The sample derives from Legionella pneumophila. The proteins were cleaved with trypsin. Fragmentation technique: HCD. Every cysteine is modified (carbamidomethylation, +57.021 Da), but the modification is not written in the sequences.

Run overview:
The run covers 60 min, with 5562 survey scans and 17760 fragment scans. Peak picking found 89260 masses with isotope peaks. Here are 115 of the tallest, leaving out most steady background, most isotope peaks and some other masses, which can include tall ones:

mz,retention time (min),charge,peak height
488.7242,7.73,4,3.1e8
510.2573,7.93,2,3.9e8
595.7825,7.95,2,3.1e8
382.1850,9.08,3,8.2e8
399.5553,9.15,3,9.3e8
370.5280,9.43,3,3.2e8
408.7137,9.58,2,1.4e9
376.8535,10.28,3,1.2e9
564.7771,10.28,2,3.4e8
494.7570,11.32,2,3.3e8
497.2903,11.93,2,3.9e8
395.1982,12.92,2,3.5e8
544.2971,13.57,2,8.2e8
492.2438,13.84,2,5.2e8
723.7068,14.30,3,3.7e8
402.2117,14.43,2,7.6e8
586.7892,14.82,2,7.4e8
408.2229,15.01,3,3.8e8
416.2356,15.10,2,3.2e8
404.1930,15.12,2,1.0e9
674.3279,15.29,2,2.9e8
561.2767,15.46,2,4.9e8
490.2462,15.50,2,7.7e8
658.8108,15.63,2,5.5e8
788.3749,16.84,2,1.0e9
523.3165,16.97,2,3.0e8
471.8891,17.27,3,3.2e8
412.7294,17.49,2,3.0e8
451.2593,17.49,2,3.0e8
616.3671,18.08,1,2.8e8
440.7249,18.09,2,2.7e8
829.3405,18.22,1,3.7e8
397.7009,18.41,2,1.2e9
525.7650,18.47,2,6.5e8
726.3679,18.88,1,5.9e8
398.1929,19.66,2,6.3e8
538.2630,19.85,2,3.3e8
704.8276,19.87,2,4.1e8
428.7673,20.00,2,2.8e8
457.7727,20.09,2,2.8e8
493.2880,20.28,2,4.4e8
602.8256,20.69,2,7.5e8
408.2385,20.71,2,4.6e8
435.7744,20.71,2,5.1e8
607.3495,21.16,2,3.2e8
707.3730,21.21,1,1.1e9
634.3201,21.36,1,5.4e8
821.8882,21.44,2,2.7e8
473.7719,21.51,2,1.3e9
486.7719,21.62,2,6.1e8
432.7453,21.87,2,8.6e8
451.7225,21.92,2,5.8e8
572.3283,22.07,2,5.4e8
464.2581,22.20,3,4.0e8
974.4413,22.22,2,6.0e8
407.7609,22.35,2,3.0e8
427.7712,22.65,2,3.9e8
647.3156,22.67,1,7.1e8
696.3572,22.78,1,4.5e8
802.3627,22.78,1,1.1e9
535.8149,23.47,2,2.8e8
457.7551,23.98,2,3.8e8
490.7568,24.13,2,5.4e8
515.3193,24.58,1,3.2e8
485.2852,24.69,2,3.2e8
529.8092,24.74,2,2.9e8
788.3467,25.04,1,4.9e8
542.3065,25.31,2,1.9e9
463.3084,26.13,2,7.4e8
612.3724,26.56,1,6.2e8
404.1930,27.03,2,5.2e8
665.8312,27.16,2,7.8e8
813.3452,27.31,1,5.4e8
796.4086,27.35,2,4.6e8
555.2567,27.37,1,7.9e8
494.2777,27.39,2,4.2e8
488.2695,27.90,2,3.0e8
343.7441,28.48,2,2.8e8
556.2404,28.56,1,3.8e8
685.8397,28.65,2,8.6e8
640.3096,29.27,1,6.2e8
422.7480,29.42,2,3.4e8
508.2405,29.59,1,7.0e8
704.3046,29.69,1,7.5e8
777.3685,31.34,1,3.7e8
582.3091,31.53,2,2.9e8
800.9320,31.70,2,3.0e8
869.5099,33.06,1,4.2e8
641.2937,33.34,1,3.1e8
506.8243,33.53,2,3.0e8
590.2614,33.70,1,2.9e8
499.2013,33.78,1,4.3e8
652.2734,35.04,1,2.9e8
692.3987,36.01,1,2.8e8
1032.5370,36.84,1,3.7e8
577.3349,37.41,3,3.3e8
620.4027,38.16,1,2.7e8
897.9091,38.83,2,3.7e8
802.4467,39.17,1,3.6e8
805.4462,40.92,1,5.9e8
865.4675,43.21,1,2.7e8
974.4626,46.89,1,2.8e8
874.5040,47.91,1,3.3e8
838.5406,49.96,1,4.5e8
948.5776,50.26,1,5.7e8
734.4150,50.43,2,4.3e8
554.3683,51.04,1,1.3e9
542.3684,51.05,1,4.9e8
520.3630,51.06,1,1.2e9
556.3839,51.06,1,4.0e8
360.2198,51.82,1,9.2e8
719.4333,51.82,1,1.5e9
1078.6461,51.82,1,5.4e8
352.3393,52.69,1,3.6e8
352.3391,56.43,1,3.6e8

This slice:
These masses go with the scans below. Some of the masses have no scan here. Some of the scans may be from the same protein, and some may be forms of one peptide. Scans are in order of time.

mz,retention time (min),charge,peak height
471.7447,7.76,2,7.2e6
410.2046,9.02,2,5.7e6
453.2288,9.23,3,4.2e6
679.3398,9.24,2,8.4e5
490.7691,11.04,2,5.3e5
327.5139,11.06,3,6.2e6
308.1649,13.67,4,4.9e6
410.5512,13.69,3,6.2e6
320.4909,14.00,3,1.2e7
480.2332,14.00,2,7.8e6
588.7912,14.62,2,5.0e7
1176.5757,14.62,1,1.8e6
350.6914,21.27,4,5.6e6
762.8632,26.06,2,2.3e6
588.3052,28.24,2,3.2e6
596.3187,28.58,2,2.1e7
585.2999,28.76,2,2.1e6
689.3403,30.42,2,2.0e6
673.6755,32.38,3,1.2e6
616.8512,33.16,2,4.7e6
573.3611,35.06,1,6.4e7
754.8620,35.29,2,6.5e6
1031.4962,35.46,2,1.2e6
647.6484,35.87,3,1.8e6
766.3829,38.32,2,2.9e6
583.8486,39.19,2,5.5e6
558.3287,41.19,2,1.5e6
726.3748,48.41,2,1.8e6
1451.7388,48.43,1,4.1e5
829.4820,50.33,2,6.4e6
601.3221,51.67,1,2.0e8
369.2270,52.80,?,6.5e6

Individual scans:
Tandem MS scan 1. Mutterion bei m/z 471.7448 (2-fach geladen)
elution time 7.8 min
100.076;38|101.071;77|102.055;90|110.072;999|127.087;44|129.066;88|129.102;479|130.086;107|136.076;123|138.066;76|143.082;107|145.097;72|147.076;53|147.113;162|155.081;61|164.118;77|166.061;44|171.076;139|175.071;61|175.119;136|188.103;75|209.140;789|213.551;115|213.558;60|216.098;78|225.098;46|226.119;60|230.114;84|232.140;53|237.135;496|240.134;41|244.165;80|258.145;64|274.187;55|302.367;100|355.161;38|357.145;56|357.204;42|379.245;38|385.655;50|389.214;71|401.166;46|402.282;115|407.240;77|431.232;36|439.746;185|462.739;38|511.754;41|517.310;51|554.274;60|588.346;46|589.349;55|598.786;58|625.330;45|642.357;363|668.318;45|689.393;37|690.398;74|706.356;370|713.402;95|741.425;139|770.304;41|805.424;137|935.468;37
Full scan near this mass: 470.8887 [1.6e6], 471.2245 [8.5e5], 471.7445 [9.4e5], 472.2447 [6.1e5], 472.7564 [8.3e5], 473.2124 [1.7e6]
Possible peptides:
  HVGIM[Oxidation]NQK [99%]
Peak assignments: 147.113 -> y1; 389.214 -> y3; 706.356 -> y6; 805.424 -> y7; 237.135 -> b2; 407.240 -> b4; 554.274 -> b5; 668.318 -> b6; 129.102 -> y1-H2O; 130.086 -> y1-NH3; 258.145 -> y2-NH3; 642.357 -> y6-CH4SO; 741.425 -> y7-CH4SO; 209.140 -> a2; 379.245 -> a4; 439.746 -> precursor-CH4SO^2; 462.739 -> precursor-H2O^2; 101.071 -> imm Q; 110.072 -> imm H

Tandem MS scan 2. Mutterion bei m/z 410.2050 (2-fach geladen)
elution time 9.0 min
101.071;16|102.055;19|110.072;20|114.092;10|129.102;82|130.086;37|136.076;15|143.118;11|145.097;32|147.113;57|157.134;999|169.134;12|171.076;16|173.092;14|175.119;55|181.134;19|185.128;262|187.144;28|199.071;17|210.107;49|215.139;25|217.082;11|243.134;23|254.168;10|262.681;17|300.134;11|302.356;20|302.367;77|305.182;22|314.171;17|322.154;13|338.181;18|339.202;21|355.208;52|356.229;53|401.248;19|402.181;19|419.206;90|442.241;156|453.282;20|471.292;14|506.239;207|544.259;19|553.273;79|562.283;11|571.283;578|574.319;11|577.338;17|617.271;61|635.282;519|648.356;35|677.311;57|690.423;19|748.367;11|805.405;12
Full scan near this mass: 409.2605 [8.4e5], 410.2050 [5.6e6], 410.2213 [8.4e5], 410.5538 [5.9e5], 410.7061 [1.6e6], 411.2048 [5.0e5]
Possible peptides:
  AIESPM[Oxidation]R [99%]
Peak assignments: 175.119 -> y1; 322.154 -> y2; 419.206 -> y3; 506.239 -> y4; 635.282 -> y5; 748.367 -> y6; 185.128 -> b2; 314.171 -> b3; 355.208 -> y3-CH4SO; 402.181 -> y3-NH3; 442.241 -> y4-CH4SO; 571.283 -> y5-CH4SO; 617.271 -> y5-H2O; 157.134 -> a2; 199.071 -> int(ES-H2O); 215.139 -> int(IE-CO); 217.082 -> int(ES); 243.134 -> int(IE); 102.055 -> imm E

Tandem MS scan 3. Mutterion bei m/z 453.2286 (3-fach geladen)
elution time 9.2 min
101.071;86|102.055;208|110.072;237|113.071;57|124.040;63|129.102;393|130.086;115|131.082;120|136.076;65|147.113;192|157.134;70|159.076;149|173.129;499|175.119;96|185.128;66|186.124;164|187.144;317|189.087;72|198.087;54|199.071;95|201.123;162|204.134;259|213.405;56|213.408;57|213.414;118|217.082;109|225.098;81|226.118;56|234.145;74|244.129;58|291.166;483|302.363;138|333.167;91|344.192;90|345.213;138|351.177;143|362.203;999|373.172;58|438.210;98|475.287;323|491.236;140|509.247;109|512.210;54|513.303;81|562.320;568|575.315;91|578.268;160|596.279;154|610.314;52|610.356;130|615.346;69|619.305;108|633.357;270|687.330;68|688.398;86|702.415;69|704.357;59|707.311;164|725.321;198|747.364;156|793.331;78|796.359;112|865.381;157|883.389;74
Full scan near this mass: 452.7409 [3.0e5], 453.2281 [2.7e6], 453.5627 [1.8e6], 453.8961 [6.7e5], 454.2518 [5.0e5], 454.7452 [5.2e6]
Possible peptides:
  NVHSASEASIASGK [99%]
Peak assignments: 147.113 -> y1; 204.134 -> y2; 291.166 -> y3; 362.203 -> y4; 475.287 -> y5; 562.320 -> y6; 633.357 -> y7; 351.177 -> b3; 438.210 -> b4; 509.247 -> b5; 596.279 -> b6; 725.321 -> b7; 796.359 -> b8; 883.389 -> b9; 129.102 -> y1-H2O; 130.086 -> y1-NH3; 344.192 -> y4-H2O; 615.346 -> y7-H2O; 333.167 -> b3-H2O; 491.236 -> b5-H2O; 578.268 -> b6-H2O; 707.311 -> b7-H2O; 865.381 -> b9-H2O; 186.124 -> a2; 131.082 -> int(SA-CO); 157.134 -> int(IA-CO); 159.076 -> int(SA); 173.129 -> int(SI-CO); 185.128 -> int(IA); 189.087 -> int(SE-CO); 199.071 -> int(SE-H2O); 201.123 -> int(SI); 217.082 -> int(SE); 225.098 -> int(HS); 102.055 -> imm E; 110.072 -> imm H

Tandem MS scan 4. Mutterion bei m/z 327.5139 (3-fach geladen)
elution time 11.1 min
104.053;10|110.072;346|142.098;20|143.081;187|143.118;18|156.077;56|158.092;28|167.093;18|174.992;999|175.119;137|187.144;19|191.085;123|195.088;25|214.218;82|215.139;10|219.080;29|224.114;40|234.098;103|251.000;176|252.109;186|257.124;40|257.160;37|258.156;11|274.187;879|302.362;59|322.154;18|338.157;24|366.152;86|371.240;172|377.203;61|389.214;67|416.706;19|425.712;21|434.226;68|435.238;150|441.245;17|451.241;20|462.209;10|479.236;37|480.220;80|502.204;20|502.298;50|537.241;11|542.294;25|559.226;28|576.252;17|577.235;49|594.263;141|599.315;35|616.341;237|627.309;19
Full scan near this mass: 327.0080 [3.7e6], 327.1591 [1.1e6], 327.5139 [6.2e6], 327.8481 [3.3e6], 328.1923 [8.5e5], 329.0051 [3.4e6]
Possible peptides:
  IGGHNIDVR [99%]
Peak assignments: 175.119 -> y1; 274.187 -> y2; 389.214 -> y3; 502.298 -> y4; 616.341 -> y5; 377.203 -> y6^2; 434.226 -> y8^2; 479.236 -> b5; 158.092 -> y1-NH3; 257.160 -> y2-NH3; 599.315 -> y5-NH3; 425.712 -> y8-NH3^2; 462.209 -> b5-NH3; 143.118 -> a2; 451.241 -> a5; 252.109 -> int(GGH); 366.152 -> int(GGHN); 480.220 -> int(HNID); 110.072 -> imm H

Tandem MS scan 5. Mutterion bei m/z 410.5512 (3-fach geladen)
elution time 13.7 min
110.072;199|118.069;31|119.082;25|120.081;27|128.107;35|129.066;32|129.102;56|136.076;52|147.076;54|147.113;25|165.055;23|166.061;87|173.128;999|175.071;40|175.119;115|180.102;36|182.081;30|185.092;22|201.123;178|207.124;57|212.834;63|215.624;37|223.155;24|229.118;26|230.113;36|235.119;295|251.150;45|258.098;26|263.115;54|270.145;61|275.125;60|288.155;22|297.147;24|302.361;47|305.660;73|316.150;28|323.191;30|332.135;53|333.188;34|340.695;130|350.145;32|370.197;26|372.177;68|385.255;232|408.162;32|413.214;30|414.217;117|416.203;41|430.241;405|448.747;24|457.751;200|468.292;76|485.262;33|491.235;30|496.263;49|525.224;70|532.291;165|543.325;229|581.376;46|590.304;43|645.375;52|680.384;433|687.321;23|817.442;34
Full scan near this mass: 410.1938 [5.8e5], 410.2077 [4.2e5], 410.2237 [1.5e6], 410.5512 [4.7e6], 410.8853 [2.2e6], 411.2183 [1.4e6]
Possible peptides:
  SLDPHHLPSAR [99%]
Peak assignments: 175.119 -> y1; 333.188 -> y3; 430.241 -> y4; 215.624 -> y4^2; 543.325 -> y5; 680.384 -> y6; 340.695 -> y6^2; 817.442 -> y7; 457.751 -> y8^2; 201.123 -> b2; 316.150 -> b3; 687.321 -> b6; 413.214 -> y4-NH3; 448.747 -> y8-H2O^2; 173.128 -> a2; 288.155 -> a3; 185.092 -> int(PS); 207.124 -> int(PH-CO); 223.155 -> int(HL-CO); 229.118 -> int(LD); 235.119 -> int(PH); 251.150 -> int(HL); 275.125 -> int(HH); 350.145 -> int(DPH); 372.177 -> int(PHH); 485.262 -> int(PHHL); 110.072 -> imm H

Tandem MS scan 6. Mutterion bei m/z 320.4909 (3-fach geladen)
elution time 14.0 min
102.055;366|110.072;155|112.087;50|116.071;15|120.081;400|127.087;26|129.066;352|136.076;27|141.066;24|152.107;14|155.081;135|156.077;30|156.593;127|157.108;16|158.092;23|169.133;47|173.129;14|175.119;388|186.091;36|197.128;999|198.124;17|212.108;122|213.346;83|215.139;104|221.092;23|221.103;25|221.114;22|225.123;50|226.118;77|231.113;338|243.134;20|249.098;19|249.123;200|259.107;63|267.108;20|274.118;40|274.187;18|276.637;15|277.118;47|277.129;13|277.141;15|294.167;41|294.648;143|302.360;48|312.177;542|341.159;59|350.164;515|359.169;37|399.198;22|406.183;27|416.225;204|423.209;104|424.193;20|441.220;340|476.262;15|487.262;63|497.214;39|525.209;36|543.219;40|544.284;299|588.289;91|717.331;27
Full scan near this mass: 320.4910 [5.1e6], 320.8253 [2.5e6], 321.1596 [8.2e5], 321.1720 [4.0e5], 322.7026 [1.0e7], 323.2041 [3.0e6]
Possible peptides:
  EIEFEHR [99%]
Peak assignments: 175.119 -> y1; 312.177 -> y2; 156.593 -> y2^2; 441.220 -> y3; 221.114 -> y3^2; 588.289 -> y4; 294.648 -> y4^2; 717.331 -> y5; 359.169 -> y5^2; 243.134 -> b2; 157.108 -> y1-H2O; 158.092 -> y1-NH3; 294.167 -> y2-H2O; 423.209 -> y3-H2O; 424.193 -> y3-NH3; 212.108 -> y3-H2O^2; 350.164 -> y5-H2O^2; 225.123 -> b2-H2O; 102.055 -> a1; 215.139 -> a2; 249.098 -> int(EH-H2O); 249.123 -> int(EF-CO); 259.107 -> int(EF-H2O); 267.108 -> int(EH); 277.118 -> int(EF); 543.219 -> int(EFEH); 110.072 -> imm H; 112.087 -> imm R-NH3; 120.081 -> imm F

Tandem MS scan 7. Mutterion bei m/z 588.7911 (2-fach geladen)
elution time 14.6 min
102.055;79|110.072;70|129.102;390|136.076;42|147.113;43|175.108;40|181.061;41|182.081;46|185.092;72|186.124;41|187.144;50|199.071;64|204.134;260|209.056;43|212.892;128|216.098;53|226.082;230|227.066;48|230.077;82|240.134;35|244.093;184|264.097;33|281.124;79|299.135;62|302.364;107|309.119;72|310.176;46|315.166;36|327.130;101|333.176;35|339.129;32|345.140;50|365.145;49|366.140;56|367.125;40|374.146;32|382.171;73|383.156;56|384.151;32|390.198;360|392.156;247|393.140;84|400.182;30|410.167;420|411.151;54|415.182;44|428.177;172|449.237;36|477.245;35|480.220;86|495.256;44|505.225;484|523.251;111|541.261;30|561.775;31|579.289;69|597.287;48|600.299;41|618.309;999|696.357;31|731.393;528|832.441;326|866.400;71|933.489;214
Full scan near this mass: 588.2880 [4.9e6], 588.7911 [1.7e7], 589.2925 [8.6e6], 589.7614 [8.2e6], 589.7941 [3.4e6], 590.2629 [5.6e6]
Possible peptides:
  ENTTIIDGEGK [99%]
Peak assignments: 147.113 -> y1; 204.134 -> y2; 333.176 -> y3; 390.198 -> y4; 505.225 -> y5; 618.309 -> y6; 731.393 -> y7; 832.441 -> y8; 933.489 -> y9; 244.093 -> b2; 345.140 -> b3; 129.102 -> y1-H2O; 186.124 -> y2-H2O; 315.166 -> y3-H2O; 600.299 -> y6-H2O; 226.082 -> b2-H2O; 227.066 -> b2-NH3; 327.130 -> b3-H2O; 428.177 -> b4-H2O; 541.261 -> b5-H2O; 102.055 -> a1; 216.098 -> a2; 415.182 -> int(IDGE)

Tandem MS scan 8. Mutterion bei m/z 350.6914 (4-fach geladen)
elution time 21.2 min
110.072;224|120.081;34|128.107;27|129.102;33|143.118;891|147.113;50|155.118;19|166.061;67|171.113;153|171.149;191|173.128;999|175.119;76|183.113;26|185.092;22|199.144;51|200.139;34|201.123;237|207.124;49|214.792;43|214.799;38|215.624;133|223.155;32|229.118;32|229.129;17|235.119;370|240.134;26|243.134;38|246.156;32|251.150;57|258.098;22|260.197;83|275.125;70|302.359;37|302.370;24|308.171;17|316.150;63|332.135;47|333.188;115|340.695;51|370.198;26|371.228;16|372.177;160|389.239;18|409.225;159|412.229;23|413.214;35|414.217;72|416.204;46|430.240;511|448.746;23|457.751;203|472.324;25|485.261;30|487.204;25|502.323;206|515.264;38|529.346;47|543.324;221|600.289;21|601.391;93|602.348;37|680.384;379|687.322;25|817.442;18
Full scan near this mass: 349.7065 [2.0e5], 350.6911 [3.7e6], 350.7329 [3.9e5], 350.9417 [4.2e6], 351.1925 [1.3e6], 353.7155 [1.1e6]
Against scan 5, the neutral mass is about 170.10 Da heavier. Shared peaks include that scan's y3, y4, y4^2, y5, y6, y6^2, y7 and y8^2. Moved by the same mass: that scan's b2 to 371.228 (b4 here).
Possible peptides:
  GLSLDPHHLPSAR [99%]
Peak assignments: 175.119 -> y1; 246.156 -> y2; 333.188 -> y3; 430.240 -> y4; 215.624 -> y4^2; 543.324 -> y5; 680.384 -> y6; 340.695 -> y6^2; 817.442 -> y7; 409.225 -> y7^2; 457.751 -> y8^2; 515.264 -> y9^2; 171.113 -> b2; 371.228 -> b4; 229.129 -> y2-NH3; 412.229 -> y4-H2O; 413.214 -> y4-NH3; 448.746 -> y8-H2O^2; 240.134 -> b3-H2O; 143.118 -> a2; 173.128 -> int(LS-CO); 183.113 -> int(LS-H2O); 185.092 -> int(PS); 201.123 -> int(LS); 207.124 -> int(PH-CO); 223.155 -> int(HL-CO); 229.118 -> int(LD); 235.119 -> int(PH); 251.150 -> int(HL); 275.125 -> int(HH); 316.150 -> int(SLD); 372.177 -> int(PHH); 485.261 -> int(PHHL); 487.204 -> int(DPHH); 110.072 -> imm H

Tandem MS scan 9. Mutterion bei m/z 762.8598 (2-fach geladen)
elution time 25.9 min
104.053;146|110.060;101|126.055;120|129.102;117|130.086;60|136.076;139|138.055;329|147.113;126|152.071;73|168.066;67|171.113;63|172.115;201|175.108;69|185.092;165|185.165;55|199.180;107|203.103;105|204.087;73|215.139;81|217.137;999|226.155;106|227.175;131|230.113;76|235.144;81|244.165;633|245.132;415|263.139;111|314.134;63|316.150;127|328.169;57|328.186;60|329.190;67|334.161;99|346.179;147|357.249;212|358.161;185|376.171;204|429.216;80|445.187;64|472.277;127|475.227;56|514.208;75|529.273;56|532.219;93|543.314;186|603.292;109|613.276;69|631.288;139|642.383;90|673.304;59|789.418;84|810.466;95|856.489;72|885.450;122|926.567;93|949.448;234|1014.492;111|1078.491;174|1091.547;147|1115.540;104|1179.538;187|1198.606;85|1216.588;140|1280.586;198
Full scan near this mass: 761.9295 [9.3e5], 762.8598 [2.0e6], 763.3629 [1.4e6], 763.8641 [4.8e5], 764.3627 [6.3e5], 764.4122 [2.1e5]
Possible peptides:
  MLTTECM[Oxidation]VADLPK [99%]
Peak assignments: 147.113 -> y1; 244.165 -> y2; 357.249 -> y3; 472.277 -> y4; 543.314 -> y5; 642.383 -> y6; 789.418 -> y7; 949.448 -> y8; 475.227 -> y8^2; 1078.491 -> y9; 1179.538 -> y10; 1280.586 -> y11; 245.132 -> b2; 346.179 -> b3; 129.102 -> y1-H2O; 130.086 -> y1-NH3; 226.155 -> y2-H2O; 885.450 -> y8-CH4SO; 1014.492 -> y9-CH4SO; 1115.540 -> y10-CH4SO; 1216.588 -> y11-CH4SO; 328.169 -> b3-H2O; 429.216 -> b4-H2O; 217.137 -> a2; 171.113 -> int(VA); 175.108 -> int(TT-CO); 185.092 -> int(TT-H2O); 203.103 -> int(TT); 215.139 -> int(LT); 104.053 -> imm M

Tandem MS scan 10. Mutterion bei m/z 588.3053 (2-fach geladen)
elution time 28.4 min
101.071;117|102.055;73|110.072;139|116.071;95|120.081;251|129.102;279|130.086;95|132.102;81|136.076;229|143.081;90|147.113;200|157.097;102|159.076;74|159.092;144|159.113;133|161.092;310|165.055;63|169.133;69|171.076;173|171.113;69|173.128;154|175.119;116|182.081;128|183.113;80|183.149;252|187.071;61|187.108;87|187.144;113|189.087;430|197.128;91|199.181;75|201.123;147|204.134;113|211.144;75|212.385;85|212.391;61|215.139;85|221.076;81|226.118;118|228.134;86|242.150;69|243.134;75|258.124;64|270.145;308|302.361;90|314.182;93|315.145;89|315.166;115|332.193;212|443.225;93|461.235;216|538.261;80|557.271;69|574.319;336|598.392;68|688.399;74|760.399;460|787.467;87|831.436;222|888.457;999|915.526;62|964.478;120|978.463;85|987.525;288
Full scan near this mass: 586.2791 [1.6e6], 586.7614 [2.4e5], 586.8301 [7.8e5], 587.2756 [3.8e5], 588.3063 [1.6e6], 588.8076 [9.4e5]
Possible peptides:
  TSVGAWLEQGK [99%]
Peak assignments: 147.113 -> y1; 204.134 -> y2; 332.193 -> y3; 461.235 -> y4; 574.319 -> y5; 760.399 -> y6; 831.436 -> y7; 888.457 -> y8; 987.525 -> y9; 189.087 -> b2; 129.102 -> y1-H2O; 130.086 -> y1-NH3; 187.108 -> y2-NH3; 314.182 -> y3-H2O; 315.166 -> y3-NH3; 443.225 -> y4-H2O; 171.076 -> b2-H2O; 270.145 -> b3-H2O; 161.092 -> a2; 157.097 -> int(VG); 215.139 -> int(LE-CO); 228.134 -> int(VGA); 243.134 -> int(LE); 258.124 -> int(AW); 315.145 -> int(GAW); 557.271 -> int(WLEQ); 101.071 -> imm Q; 102.055 -> imm E; 159.092 -> imm W

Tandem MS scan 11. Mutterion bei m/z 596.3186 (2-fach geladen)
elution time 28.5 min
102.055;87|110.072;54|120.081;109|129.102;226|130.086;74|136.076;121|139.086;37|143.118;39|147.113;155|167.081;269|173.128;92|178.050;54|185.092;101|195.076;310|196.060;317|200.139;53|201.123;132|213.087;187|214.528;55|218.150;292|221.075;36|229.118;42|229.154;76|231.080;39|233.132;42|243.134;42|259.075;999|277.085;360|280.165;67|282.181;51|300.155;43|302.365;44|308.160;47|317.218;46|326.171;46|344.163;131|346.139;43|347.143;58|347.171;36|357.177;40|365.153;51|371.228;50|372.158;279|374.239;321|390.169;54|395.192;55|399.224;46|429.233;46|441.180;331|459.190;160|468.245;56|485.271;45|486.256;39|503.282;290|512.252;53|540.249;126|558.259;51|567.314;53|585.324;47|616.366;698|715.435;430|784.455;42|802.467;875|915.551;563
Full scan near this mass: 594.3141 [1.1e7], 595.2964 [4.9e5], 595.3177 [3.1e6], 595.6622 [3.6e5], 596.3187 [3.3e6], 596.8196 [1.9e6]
Possible peptides:
  EM[Oxidation]LSVLEGVAK [99%]
Peak assignments: 147.113 -> y1; 218.150 -> y2; 317.218 -> y3; 374.239 -> y4; 503.282 -> y5; 616.366 -> y6; 715.435 -> y7; 802.467 -> y8; 915.551 -> y9; 277.085 -> b2; 390.169 -> b3; 129.102 -> y1-H2O; 130.086 -> y1-NH3; 200.139 -> y2-H2O; 201.123 -> y2-NH3; 485.271 -> y5-H2O; 486.256 -> y5-NH3; 784.455 -> y8-H2O; 213.087 -> b2-CH4SO; 259.075 -> b2-H2O; 326.171 -> b3-CH4SO; 372.158 -> b3-H2O; 459.190 -> b4-H2O; 558.259 -> b5-H2O; 102.055 -> a1; 243.134 -> int(LE); 300.155 -> int(LEG); 357.177 -> int(EGVA); 399.224 -> int(VLEG); 429.233 -> int(SVLE)

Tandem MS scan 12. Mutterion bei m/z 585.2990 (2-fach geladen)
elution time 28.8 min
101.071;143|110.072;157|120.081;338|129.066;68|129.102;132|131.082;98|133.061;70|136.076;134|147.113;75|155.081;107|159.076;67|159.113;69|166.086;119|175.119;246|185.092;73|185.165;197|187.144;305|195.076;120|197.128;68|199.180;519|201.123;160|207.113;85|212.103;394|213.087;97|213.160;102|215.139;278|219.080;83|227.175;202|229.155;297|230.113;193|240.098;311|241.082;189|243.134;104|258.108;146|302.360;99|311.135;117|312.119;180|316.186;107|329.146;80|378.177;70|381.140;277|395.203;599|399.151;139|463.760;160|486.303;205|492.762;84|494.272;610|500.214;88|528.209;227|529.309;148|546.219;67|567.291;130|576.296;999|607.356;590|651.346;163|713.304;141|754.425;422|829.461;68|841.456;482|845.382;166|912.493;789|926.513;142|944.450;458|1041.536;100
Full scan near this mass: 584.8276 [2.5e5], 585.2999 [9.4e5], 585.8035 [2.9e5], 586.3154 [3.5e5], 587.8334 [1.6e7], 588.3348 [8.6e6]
Possible peptides:
  QEASFLVGYR [99%]
Peak assignments: 175.119 -> y1; 395.203 -> y3; 494.272 -> y4; 607.356 -> y5; 754.425 -> y6; 841.456 -> y7; 912.493 -> y8; 1041.536 -> y9; 258.108 -> b2; 329.146 -> b3; 378.177 -> y3-NH3; 240.098 -> b2-H2O; 241.082 -> b2-NH3; 311.135 -> b3-H2O; 312.119 -> b3-NH3; 399.151 -> b4-NH3; 546.219 -> b5-NH3; 101.071 -> a1; 230.113 -> a2; 576.296 -> precursor-H2O^2; 131.082 -> int(AS-CO); 159.076 -> int(AS); 185.165 -> int(LV-CO); 213.160 -> int(LV); 120.081 -> imm F; 136.076 -> imm Y

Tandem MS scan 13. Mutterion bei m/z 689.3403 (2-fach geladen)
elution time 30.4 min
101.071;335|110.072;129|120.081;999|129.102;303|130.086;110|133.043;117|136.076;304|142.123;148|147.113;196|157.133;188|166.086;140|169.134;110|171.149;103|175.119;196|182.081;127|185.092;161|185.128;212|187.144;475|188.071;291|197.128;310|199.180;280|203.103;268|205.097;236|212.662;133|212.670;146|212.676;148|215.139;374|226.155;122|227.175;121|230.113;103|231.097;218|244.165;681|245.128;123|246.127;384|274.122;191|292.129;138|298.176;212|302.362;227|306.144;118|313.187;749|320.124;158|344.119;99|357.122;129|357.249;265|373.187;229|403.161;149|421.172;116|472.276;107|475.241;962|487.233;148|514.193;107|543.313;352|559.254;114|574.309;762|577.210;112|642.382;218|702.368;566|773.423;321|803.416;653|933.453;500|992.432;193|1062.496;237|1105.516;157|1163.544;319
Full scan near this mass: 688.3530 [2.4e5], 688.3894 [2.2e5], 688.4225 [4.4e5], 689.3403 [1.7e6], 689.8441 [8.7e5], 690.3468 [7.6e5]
Compared with scan 9, this peptide measures about 147.04 Da lighter. Shared peaks include scan 9's y1, y2, y3, y4, y5 and y6.
Possible peptides:
  LTTECMVADLPK [99%]
Peak assignments: 147.113 -> y1; 244.165 -> y2; 357.249 -> y3; 472.276 -> y4; 543.313 -> y5; 642.382 -> y6; 773.423 -> y7; 933.453 -> y8; 1062.496 -> y9; 1163.544 -> y10; 215.139 -> b2; 129.102 -> y1-H2O; 130.086 -> y1-NH3; 226.155 -> y2-H2O; 197.128 -> b2-H2O; 298.176 -> b3-H2O; 187.144 -> a2; 133.043 -> imm C(cam)

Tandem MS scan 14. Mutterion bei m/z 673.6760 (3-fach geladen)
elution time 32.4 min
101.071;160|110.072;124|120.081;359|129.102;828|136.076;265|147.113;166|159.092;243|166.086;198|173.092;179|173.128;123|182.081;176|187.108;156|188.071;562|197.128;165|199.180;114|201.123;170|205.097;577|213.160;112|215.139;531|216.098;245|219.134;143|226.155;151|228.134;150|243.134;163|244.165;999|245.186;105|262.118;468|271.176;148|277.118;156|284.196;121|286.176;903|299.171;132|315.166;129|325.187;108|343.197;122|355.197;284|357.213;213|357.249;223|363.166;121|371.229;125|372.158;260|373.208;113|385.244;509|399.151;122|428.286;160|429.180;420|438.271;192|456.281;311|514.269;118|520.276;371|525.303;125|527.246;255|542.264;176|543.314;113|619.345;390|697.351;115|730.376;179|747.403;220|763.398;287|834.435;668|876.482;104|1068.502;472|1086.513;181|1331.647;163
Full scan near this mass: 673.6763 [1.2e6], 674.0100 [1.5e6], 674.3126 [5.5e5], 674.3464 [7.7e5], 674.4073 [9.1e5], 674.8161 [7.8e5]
Possible peptides:
  ELM[Oxidation]GLKPDADVSQVFEPK [99%]
Peak assignments: 147.113 -> y1; 244.165 -> y2; 373.208 -> y3; 187.108 -> y3^2; 520.276 -> y4; 619.345 -> y5; 747.403 -> y6; 834.435 -> y7; 1331.647 -> y12; 730.376 -> y13^2; 243.134 -> b2; 1086.513 -> b10; 129.102 -> y1-H2O; 226.155 -> y2-H2O; 355.197 -> y3-H2O; 372.158 -> b3-H2O; 429.180 -> b4-H2O; 542.264 -> b5-H2O; 1068.502 -> b10-H2O; 215.139 -> a2; 315.166 -> int(VSQ); 399.151 -> int(PDAD); 101.071 -> imm Q; 120.081 -> imm F

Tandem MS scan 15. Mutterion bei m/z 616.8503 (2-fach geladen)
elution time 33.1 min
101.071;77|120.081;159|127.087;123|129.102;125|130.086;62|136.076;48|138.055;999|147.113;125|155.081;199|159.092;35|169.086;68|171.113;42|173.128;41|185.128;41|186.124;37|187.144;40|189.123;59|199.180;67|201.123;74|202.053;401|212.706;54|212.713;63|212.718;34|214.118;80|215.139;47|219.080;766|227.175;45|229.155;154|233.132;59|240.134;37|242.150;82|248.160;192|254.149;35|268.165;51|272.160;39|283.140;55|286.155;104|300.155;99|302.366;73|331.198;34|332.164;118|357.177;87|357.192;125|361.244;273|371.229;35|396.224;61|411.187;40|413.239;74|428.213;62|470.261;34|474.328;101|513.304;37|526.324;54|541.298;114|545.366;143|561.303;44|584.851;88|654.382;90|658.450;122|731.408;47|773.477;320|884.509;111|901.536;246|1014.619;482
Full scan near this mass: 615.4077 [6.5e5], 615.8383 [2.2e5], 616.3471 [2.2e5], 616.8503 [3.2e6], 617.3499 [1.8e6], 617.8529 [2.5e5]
Possible peptides:
  AM[Oxidation]LQDIAILTK [99%]
Peak assignments: 147.113 -> y1; 248.160 -> y2; 361.244 -> y3; 474.328 -> y4; 545.366 -> y5; 658.450 -> y6; 773.477 -> y7; 901.536 -> y8; 1014.619 -> y9; 219.080 -> b2; 332.164 -> b3; 129.102 -> y1-H2O; 130.086 -> y1-NH3; 884.509 -> y8-NH3; 155.081 -> b2-CH4SO; 268.165 -> b3-CH4SO; 396.224 -> b4-CH4SO; 584.851 -> precursor-CH4SO^2; 300.155 -> int(DIA); 357.177 -> int(LQD); 413.239 -> int(DIAI); 428.213 -> int(QDIA); 470.261 -> int(LQDI); 101.071 -> imm Q

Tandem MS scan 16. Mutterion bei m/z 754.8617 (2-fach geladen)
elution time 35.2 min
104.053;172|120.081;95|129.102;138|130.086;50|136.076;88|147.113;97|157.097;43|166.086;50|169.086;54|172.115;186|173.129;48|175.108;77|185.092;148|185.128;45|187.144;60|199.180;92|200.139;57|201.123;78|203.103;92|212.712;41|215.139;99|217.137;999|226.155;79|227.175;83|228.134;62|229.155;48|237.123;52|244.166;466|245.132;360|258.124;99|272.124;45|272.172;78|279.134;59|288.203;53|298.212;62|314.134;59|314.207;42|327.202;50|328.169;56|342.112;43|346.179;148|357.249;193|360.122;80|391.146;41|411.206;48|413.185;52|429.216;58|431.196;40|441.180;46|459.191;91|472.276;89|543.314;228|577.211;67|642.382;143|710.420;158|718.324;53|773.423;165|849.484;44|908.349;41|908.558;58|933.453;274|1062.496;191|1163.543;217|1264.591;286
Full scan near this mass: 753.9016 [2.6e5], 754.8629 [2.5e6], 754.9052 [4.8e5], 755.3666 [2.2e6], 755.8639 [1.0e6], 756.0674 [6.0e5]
Relative to scan 9, this peptide measures about 16.00 Da lighter. Shared peaks include scan 9's b2, b3, y1, y2, y3, y4, y5 and y6. Moved by the same mass: that scan's y7 to 773.423, y8 to 933.453, y9 to 1062.496, y10 to 1163.543, y11 to 1264.591.
Possible peptides:
  MLTTECMVADLPK [99%]
Peak assignments: 147.113 -> y1; 244.166 -> y2; 357.249 -> y3; 472.276 -> y4; 543.314 -> y5; 642.382 -> y6; 773.423 -> y7; 933.453 -> y8; 1062.496 -> y9; 1163.543 -> y10; 1264.591 -> y11; 245.132 -> b2; 346.179 -> b3; 129.102 -> y1-H2O; 130.086 -> y1-NH3; 226.155 -> y2-H2O; 328.169 -> b3-H2O; 429.216 -> b4-H2O; 217.137 -> a2; 175.108 -> int(TT-CO); 185.092 -> int(TT-H2O); 187.144 -> int(LT-CO); 203.103 -> int(TT); 215.139 -> int(LT); 391.146 -> int(CMV); 104.053 -> imm M

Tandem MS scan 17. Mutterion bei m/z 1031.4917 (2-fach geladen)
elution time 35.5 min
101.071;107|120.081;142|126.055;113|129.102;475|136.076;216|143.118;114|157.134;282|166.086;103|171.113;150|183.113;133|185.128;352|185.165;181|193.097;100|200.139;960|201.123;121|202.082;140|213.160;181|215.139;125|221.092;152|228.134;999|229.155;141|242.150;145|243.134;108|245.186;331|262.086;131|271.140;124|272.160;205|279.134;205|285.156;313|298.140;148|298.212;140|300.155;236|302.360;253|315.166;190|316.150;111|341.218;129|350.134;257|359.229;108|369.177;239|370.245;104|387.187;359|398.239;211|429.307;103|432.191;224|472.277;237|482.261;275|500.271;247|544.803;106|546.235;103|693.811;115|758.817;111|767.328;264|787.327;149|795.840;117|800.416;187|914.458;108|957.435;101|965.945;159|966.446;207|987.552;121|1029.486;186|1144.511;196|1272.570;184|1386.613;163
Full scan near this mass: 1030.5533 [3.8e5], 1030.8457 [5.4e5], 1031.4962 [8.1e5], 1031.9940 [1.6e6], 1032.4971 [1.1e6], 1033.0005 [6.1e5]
Possible peptides:
  ALDSLKGDNDDQNM[Oxidation]GINIL [99%]
Peak assignments: 245.186 -> y2; 359.229 -> y3; 185.128 -> b2; 300.155 -> b3; 387.187 -> b4; 500.271 -> b5; 800.416 -> b8; 914.458 -> b9; 1029.486 -> b10; 1144.511 -> b11; 1272.570 -> b12; 1386.613 -> b13; 693.811 -> b13^2; 767.328 -> b14^2; 795.840 -> b15^2; 965.945 -> b18^2; 341.218 -> y3-H2O; 369.177 -> b4-H2O; 482.261 -> b5-H2O; 758.817 -> b14-NH3^2; 787.327 -> b15-NH3^2; 957.435 -> b18-NH3^2; 157.134 -> a2; 272.160 -> a3; 472.277 -> a5; 285.156 -> int(GIN); 298.140 -> int(LDS-H2O); 316.150 -> int(LDS); 398.239 -> int(GINI); 432.191 -> int(NM[Oxidation]GI); 101.071 -> imm Q; 966.446 -> b18^2 iso1

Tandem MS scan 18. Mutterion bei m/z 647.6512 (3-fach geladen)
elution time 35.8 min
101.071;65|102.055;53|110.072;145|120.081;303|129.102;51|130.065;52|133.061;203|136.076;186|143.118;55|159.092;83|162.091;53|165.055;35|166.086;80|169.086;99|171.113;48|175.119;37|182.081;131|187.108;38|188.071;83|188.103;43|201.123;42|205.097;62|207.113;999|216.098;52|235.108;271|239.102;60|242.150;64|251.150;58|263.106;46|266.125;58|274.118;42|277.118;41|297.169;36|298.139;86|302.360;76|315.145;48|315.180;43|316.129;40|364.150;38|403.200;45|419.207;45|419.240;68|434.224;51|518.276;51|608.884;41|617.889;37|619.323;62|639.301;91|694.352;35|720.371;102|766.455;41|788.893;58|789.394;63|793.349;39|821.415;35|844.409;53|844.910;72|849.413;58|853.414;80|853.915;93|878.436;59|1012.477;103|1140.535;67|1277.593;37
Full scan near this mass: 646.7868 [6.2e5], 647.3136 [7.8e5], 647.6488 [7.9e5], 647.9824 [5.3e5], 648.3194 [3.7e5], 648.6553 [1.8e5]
Possible peptides: none found

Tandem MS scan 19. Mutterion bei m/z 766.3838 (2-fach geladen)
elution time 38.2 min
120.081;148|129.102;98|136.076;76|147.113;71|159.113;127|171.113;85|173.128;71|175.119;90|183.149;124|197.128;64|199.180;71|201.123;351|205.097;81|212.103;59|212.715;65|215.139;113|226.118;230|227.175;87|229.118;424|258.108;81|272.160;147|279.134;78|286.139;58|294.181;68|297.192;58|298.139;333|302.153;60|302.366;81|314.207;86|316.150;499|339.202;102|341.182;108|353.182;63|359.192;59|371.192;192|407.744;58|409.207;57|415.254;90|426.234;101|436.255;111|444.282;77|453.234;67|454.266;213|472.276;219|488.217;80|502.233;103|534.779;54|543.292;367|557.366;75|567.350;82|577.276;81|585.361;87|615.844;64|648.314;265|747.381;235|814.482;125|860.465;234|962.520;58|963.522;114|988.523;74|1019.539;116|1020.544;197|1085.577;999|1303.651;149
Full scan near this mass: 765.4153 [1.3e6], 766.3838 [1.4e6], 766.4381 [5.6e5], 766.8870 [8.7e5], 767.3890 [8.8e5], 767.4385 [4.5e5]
Possible peptides:
  VESMPQLVACIER [99%]
Peak assignments: 175.119 -> y1; 577.276 -> y4; 648.314 -> y5; 747.381 -> y6; 860.465 -> y7; 988.523 -> y8; 1085.577 -> y9; 543.292 -> y9^2; 1303.651 -> y11; 229.118 -> b2; 316.150 -> b3; 534.779 -> y9-NH3^2; 298.139 -> b3-H2O; 201.123 -> a2; 171.113 -> int(VA); 226.118 -> int(PQ); 339.202 -> int(PQL)

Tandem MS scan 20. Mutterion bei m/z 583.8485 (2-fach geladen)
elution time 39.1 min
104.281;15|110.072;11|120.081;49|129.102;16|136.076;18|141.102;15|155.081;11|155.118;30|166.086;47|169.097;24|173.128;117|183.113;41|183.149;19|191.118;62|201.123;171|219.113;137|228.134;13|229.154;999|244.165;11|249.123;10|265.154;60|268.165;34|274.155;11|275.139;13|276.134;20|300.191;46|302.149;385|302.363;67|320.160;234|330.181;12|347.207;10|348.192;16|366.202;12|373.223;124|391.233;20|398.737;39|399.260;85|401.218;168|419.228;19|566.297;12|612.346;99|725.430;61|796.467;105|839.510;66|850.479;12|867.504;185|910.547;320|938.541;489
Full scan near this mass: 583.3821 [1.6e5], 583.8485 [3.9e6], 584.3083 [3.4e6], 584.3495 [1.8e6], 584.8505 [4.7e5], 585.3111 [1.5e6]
Possible peptides: no confident match

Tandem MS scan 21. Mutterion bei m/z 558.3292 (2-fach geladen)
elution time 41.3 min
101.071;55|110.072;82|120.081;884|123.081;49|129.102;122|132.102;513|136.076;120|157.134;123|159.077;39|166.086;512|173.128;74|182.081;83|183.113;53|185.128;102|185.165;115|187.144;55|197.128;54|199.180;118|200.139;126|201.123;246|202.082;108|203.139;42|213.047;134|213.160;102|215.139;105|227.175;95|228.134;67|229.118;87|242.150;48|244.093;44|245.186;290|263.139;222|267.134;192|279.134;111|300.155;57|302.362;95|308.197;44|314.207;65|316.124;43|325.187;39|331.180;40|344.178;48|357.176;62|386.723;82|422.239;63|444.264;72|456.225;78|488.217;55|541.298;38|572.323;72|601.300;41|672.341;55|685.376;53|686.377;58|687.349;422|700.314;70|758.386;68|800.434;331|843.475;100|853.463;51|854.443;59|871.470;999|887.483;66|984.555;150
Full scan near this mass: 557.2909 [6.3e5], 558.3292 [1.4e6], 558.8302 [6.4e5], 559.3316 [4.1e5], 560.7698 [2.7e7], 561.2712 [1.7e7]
Possible peptides:
  KAMLQDIAIL [99%]
Peak assignments: 132.102 -> y1; 245.186 -> y2; 200.139 -> b2; 331.180 -> b3; 444.264 -> b4; 572.323 -> b5; 687.349 -> b6; 344.178 -> b6^2; 800.434 -> b7; 871.470 -> b8; 984.555 -> b9; 227.175 -> y2-H2O; 183.113 -> b2-NH3; 853.463 -> b8-H2O; 854.443 -> b8-NH3; 843.475 -> a8; 300.155 -> int(DIA); 357.176 -> int(LQD); 488.217 -> int(MLQD); 101.071 -> imm Q

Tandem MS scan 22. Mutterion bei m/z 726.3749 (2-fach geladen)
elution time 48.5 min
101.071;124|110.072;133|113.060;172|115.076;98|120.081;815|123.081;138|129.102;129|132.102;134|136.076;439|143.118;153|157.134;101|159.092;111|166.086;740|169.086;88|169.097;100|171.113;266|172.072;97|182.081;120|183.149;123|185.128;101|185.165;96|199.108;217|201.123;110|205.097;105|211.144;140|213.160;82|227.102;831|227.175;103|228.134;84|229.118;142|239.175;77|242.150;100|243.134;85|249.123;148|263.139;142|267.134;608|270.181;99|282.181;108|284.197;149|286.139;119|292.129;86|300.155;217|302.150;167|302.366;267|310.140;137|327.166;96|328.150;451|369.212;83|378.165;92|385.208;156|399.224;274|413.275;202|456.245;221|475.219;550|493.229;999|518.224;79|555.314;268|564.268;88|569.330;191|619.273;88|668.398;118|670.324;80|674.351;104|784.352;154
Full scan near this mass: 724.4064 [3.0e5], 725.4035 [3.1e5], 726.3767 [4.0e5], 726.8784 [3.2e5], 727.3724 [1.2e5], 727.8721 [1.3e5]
Possible peptides:
  VAIDLGVYGAPETF [99%]
Peak assignments: 166.086 -> y1; 267.134 -> y2; 493.229 -> y4; 564.268 -> y5; 784.352 -> y7; 171.113 -> b2; 284.197 -> b3; 399.224 -> b4; 569.330 -> b6; 668.398 -> b7; 249.123 -> y2-H2O; 378.165 -> y3-H2O; 475.219 -> y4-H2O; 143.118 -> a2; 157.134 -> int(AI-CO); 169.097 -> int(AP); 185.128 -> int(AI); 199.108 -> int(PE-CO); 201.123 -> int(ID-CO); 227.102 -> int(PE); 229.118 -> int(ID); 263.139 -> int(VY); 270.181 -> int(LGV); 286.139 -> int(DLG); 292.129 -> int(YGA); 300.155 -> int(AID); 310.140 -> int(PET-H2O); 328.150 -> int(PET); 385.208 -> int(DLGV); 120.081 -> imm F; 136.076 -> imm Y

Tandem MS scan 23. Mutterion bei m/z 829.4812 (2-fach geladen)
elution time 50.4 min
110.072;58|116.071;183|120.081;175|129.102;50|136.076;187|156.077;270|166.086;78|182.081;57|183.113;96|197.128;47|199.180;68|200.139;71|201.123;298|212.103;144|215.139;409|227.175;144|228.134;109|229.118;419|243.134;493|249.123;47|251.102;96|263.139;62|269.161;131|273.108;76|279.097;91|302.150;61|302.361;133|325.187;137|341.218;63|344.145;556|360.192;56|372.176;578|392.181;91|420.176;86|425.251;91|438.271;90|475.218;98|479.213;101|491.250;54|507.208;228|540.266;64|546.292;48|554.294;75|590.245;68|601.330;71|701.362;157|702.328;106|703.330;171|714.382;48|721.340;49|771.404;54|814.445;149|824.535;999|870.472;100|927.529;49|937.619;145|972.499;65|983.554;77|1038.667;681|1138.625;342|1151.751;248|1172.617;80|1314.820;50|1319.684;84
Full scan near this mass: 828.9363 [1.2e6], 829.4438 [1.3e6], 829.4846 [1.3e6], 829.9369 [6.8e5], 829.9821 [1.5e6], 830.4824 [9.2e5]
Possible peptides:
  DIDYITIPAIVIVGR [90%]
Peak assignments: 824.535 -> y8; 937.619 -> y9; 1038.667 -> y10; 1151.751 -> y11; 1314.820 -> y12; 229.118 -> b2; 344.145 -> b3; 507.208 -> b4; 721.340 -> b6; 703.330 -> b6-H2O; 201.123 -> a2; 479.213 -> a4; 392.181 -> int(IDY); 136.076 -> imm Y

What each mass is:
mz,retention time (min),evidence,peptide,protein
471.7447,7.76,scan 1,HVGIM[Oxidation]NQK,"Cytochrome c biogenesis protein CcmG, thiol-disulfide interchange protein DsbE (A0A128IFX1)"
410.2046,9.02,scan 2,AIESPM[Oxidation]R,groEL
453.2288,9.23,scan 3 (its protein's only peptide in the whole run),NVHSASEASIASGK,Tryptophan 2-monooxygenase (A0AAN5T1I5) (rests on one peptide)
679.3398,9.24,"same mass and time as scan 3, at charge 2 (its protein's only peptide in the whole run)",NVHSASEASIASGK,Tryptophan 2-monooxygenase (A0AAN5T1I5) (rests on one peptide)
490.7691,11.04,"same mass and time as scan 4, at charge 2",IGGHNIDVR,lspE
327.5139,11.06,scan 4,IGGHNIDVR,lspE
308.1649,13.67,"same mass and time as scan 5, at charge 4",SLDPHHLPSAR,"Cytochrome c biogenesis protein CcmG, thiol-disulfide interchange protein DsbE (A0A128IFX1)"
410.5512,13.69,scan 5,SLDPHHLPSAR,"Cytochrome c biogenesis protein CcmG, thiol-disulfide interchange protein DsbE (A0A128IFX1)"
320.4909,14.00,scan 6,EIEFEHR,groEL
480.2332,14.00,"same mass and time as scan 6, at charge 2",EIEFEHR,groEL
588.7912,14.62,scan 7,ENTTIIDGEGK,groEL
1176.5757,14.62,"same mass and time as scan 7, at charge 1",ENTTIIDGEGK,groEL
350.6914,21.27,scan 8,GLSLDPHHLPSAR,"Cytochrome c biogenesis protein CcmG, thiol-disulfide interchange protein DsbE (A0A128IFX1)"
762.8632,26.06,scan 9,MLTTECM[Oxidation]VADLPK,groEL
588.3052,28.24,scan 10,TSVGAWLEQGK,vacB
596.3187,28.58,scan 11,EM[Oxidation]LSVLEGVAK,groEL
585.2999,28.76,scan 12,QEASFLVGYR,DUF1499 domain-containing protein (A0A378K227)
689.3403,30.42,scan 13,LTTECMVADLPK,groEL
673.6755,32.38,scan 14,ELM[Oxidation]GLKPDADVSQVFEPK,lspE
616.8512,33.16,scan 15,AM[Oxidation]LQDIAILTK,groEL
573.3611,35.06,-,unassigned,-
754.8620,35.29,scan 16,MLTTECMVADLPK,groEL
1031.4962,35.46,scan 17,ALDSLKGDNDDQNM[Oxidation]GINIL,groEL
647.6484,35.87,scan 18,unassigned,-
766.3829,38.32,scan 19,VESMPQLVACIER,DUF1499 domain-containing protein (A0A378K227)
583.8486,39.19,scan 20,unassigned,-
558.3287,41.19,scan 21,KAMLQDIAIL,groEL
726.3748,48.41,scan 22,VAIDLGVYGAPETF,"Cytochrome c biogenesis protein CcmG, thiol-disulfide interchange protein DsbE (A0A128IFX1)"
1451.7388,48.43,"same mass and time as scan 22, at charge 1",VAIDLGVYGAPETF,"Cytochrome c biogenesis protein CcmG, thiol-disulfide interchange protein DsbE (A0A128IFX1)"
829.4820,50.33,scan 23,DIDYITIPAIVIVGR,pgsA
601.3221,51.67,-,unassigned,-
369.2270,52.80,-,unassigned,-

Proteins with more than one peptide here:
- Scans 1, 5, 8 and 22: 4 peptides of Cytochrome c biogenesis protein CcmG, thiol-disulfide interchange protein DsbE (trxA_1, A0A128IFX1). These scans cover residues 24-36, 129-142 and 154-161 of its 177 residues.
- Scans 2, 6, 7, 9, 11, 13, 15, 16, 17 and 21: 9 peptides of Chaperonin GroEL (groEL, Q5ZXP3). These scans cover residues 58-64, 231-241, 285-296, 327-337, 424-442, 445-451 and 513-525 of its 548 residues.
- Scans 4 and 14: 2 peptides of Type II secretion system protein E (lspE, I7I3L4). These scans cover residues 192-200 and 402-419 of its 494 residues.
- Scans 12 and 19: 2 peptides of DUF1499 domain-containing protein (NCTC12000_00733, A0A378K227). These scans cover residues 63-75 and 85-94 of its 139 residues.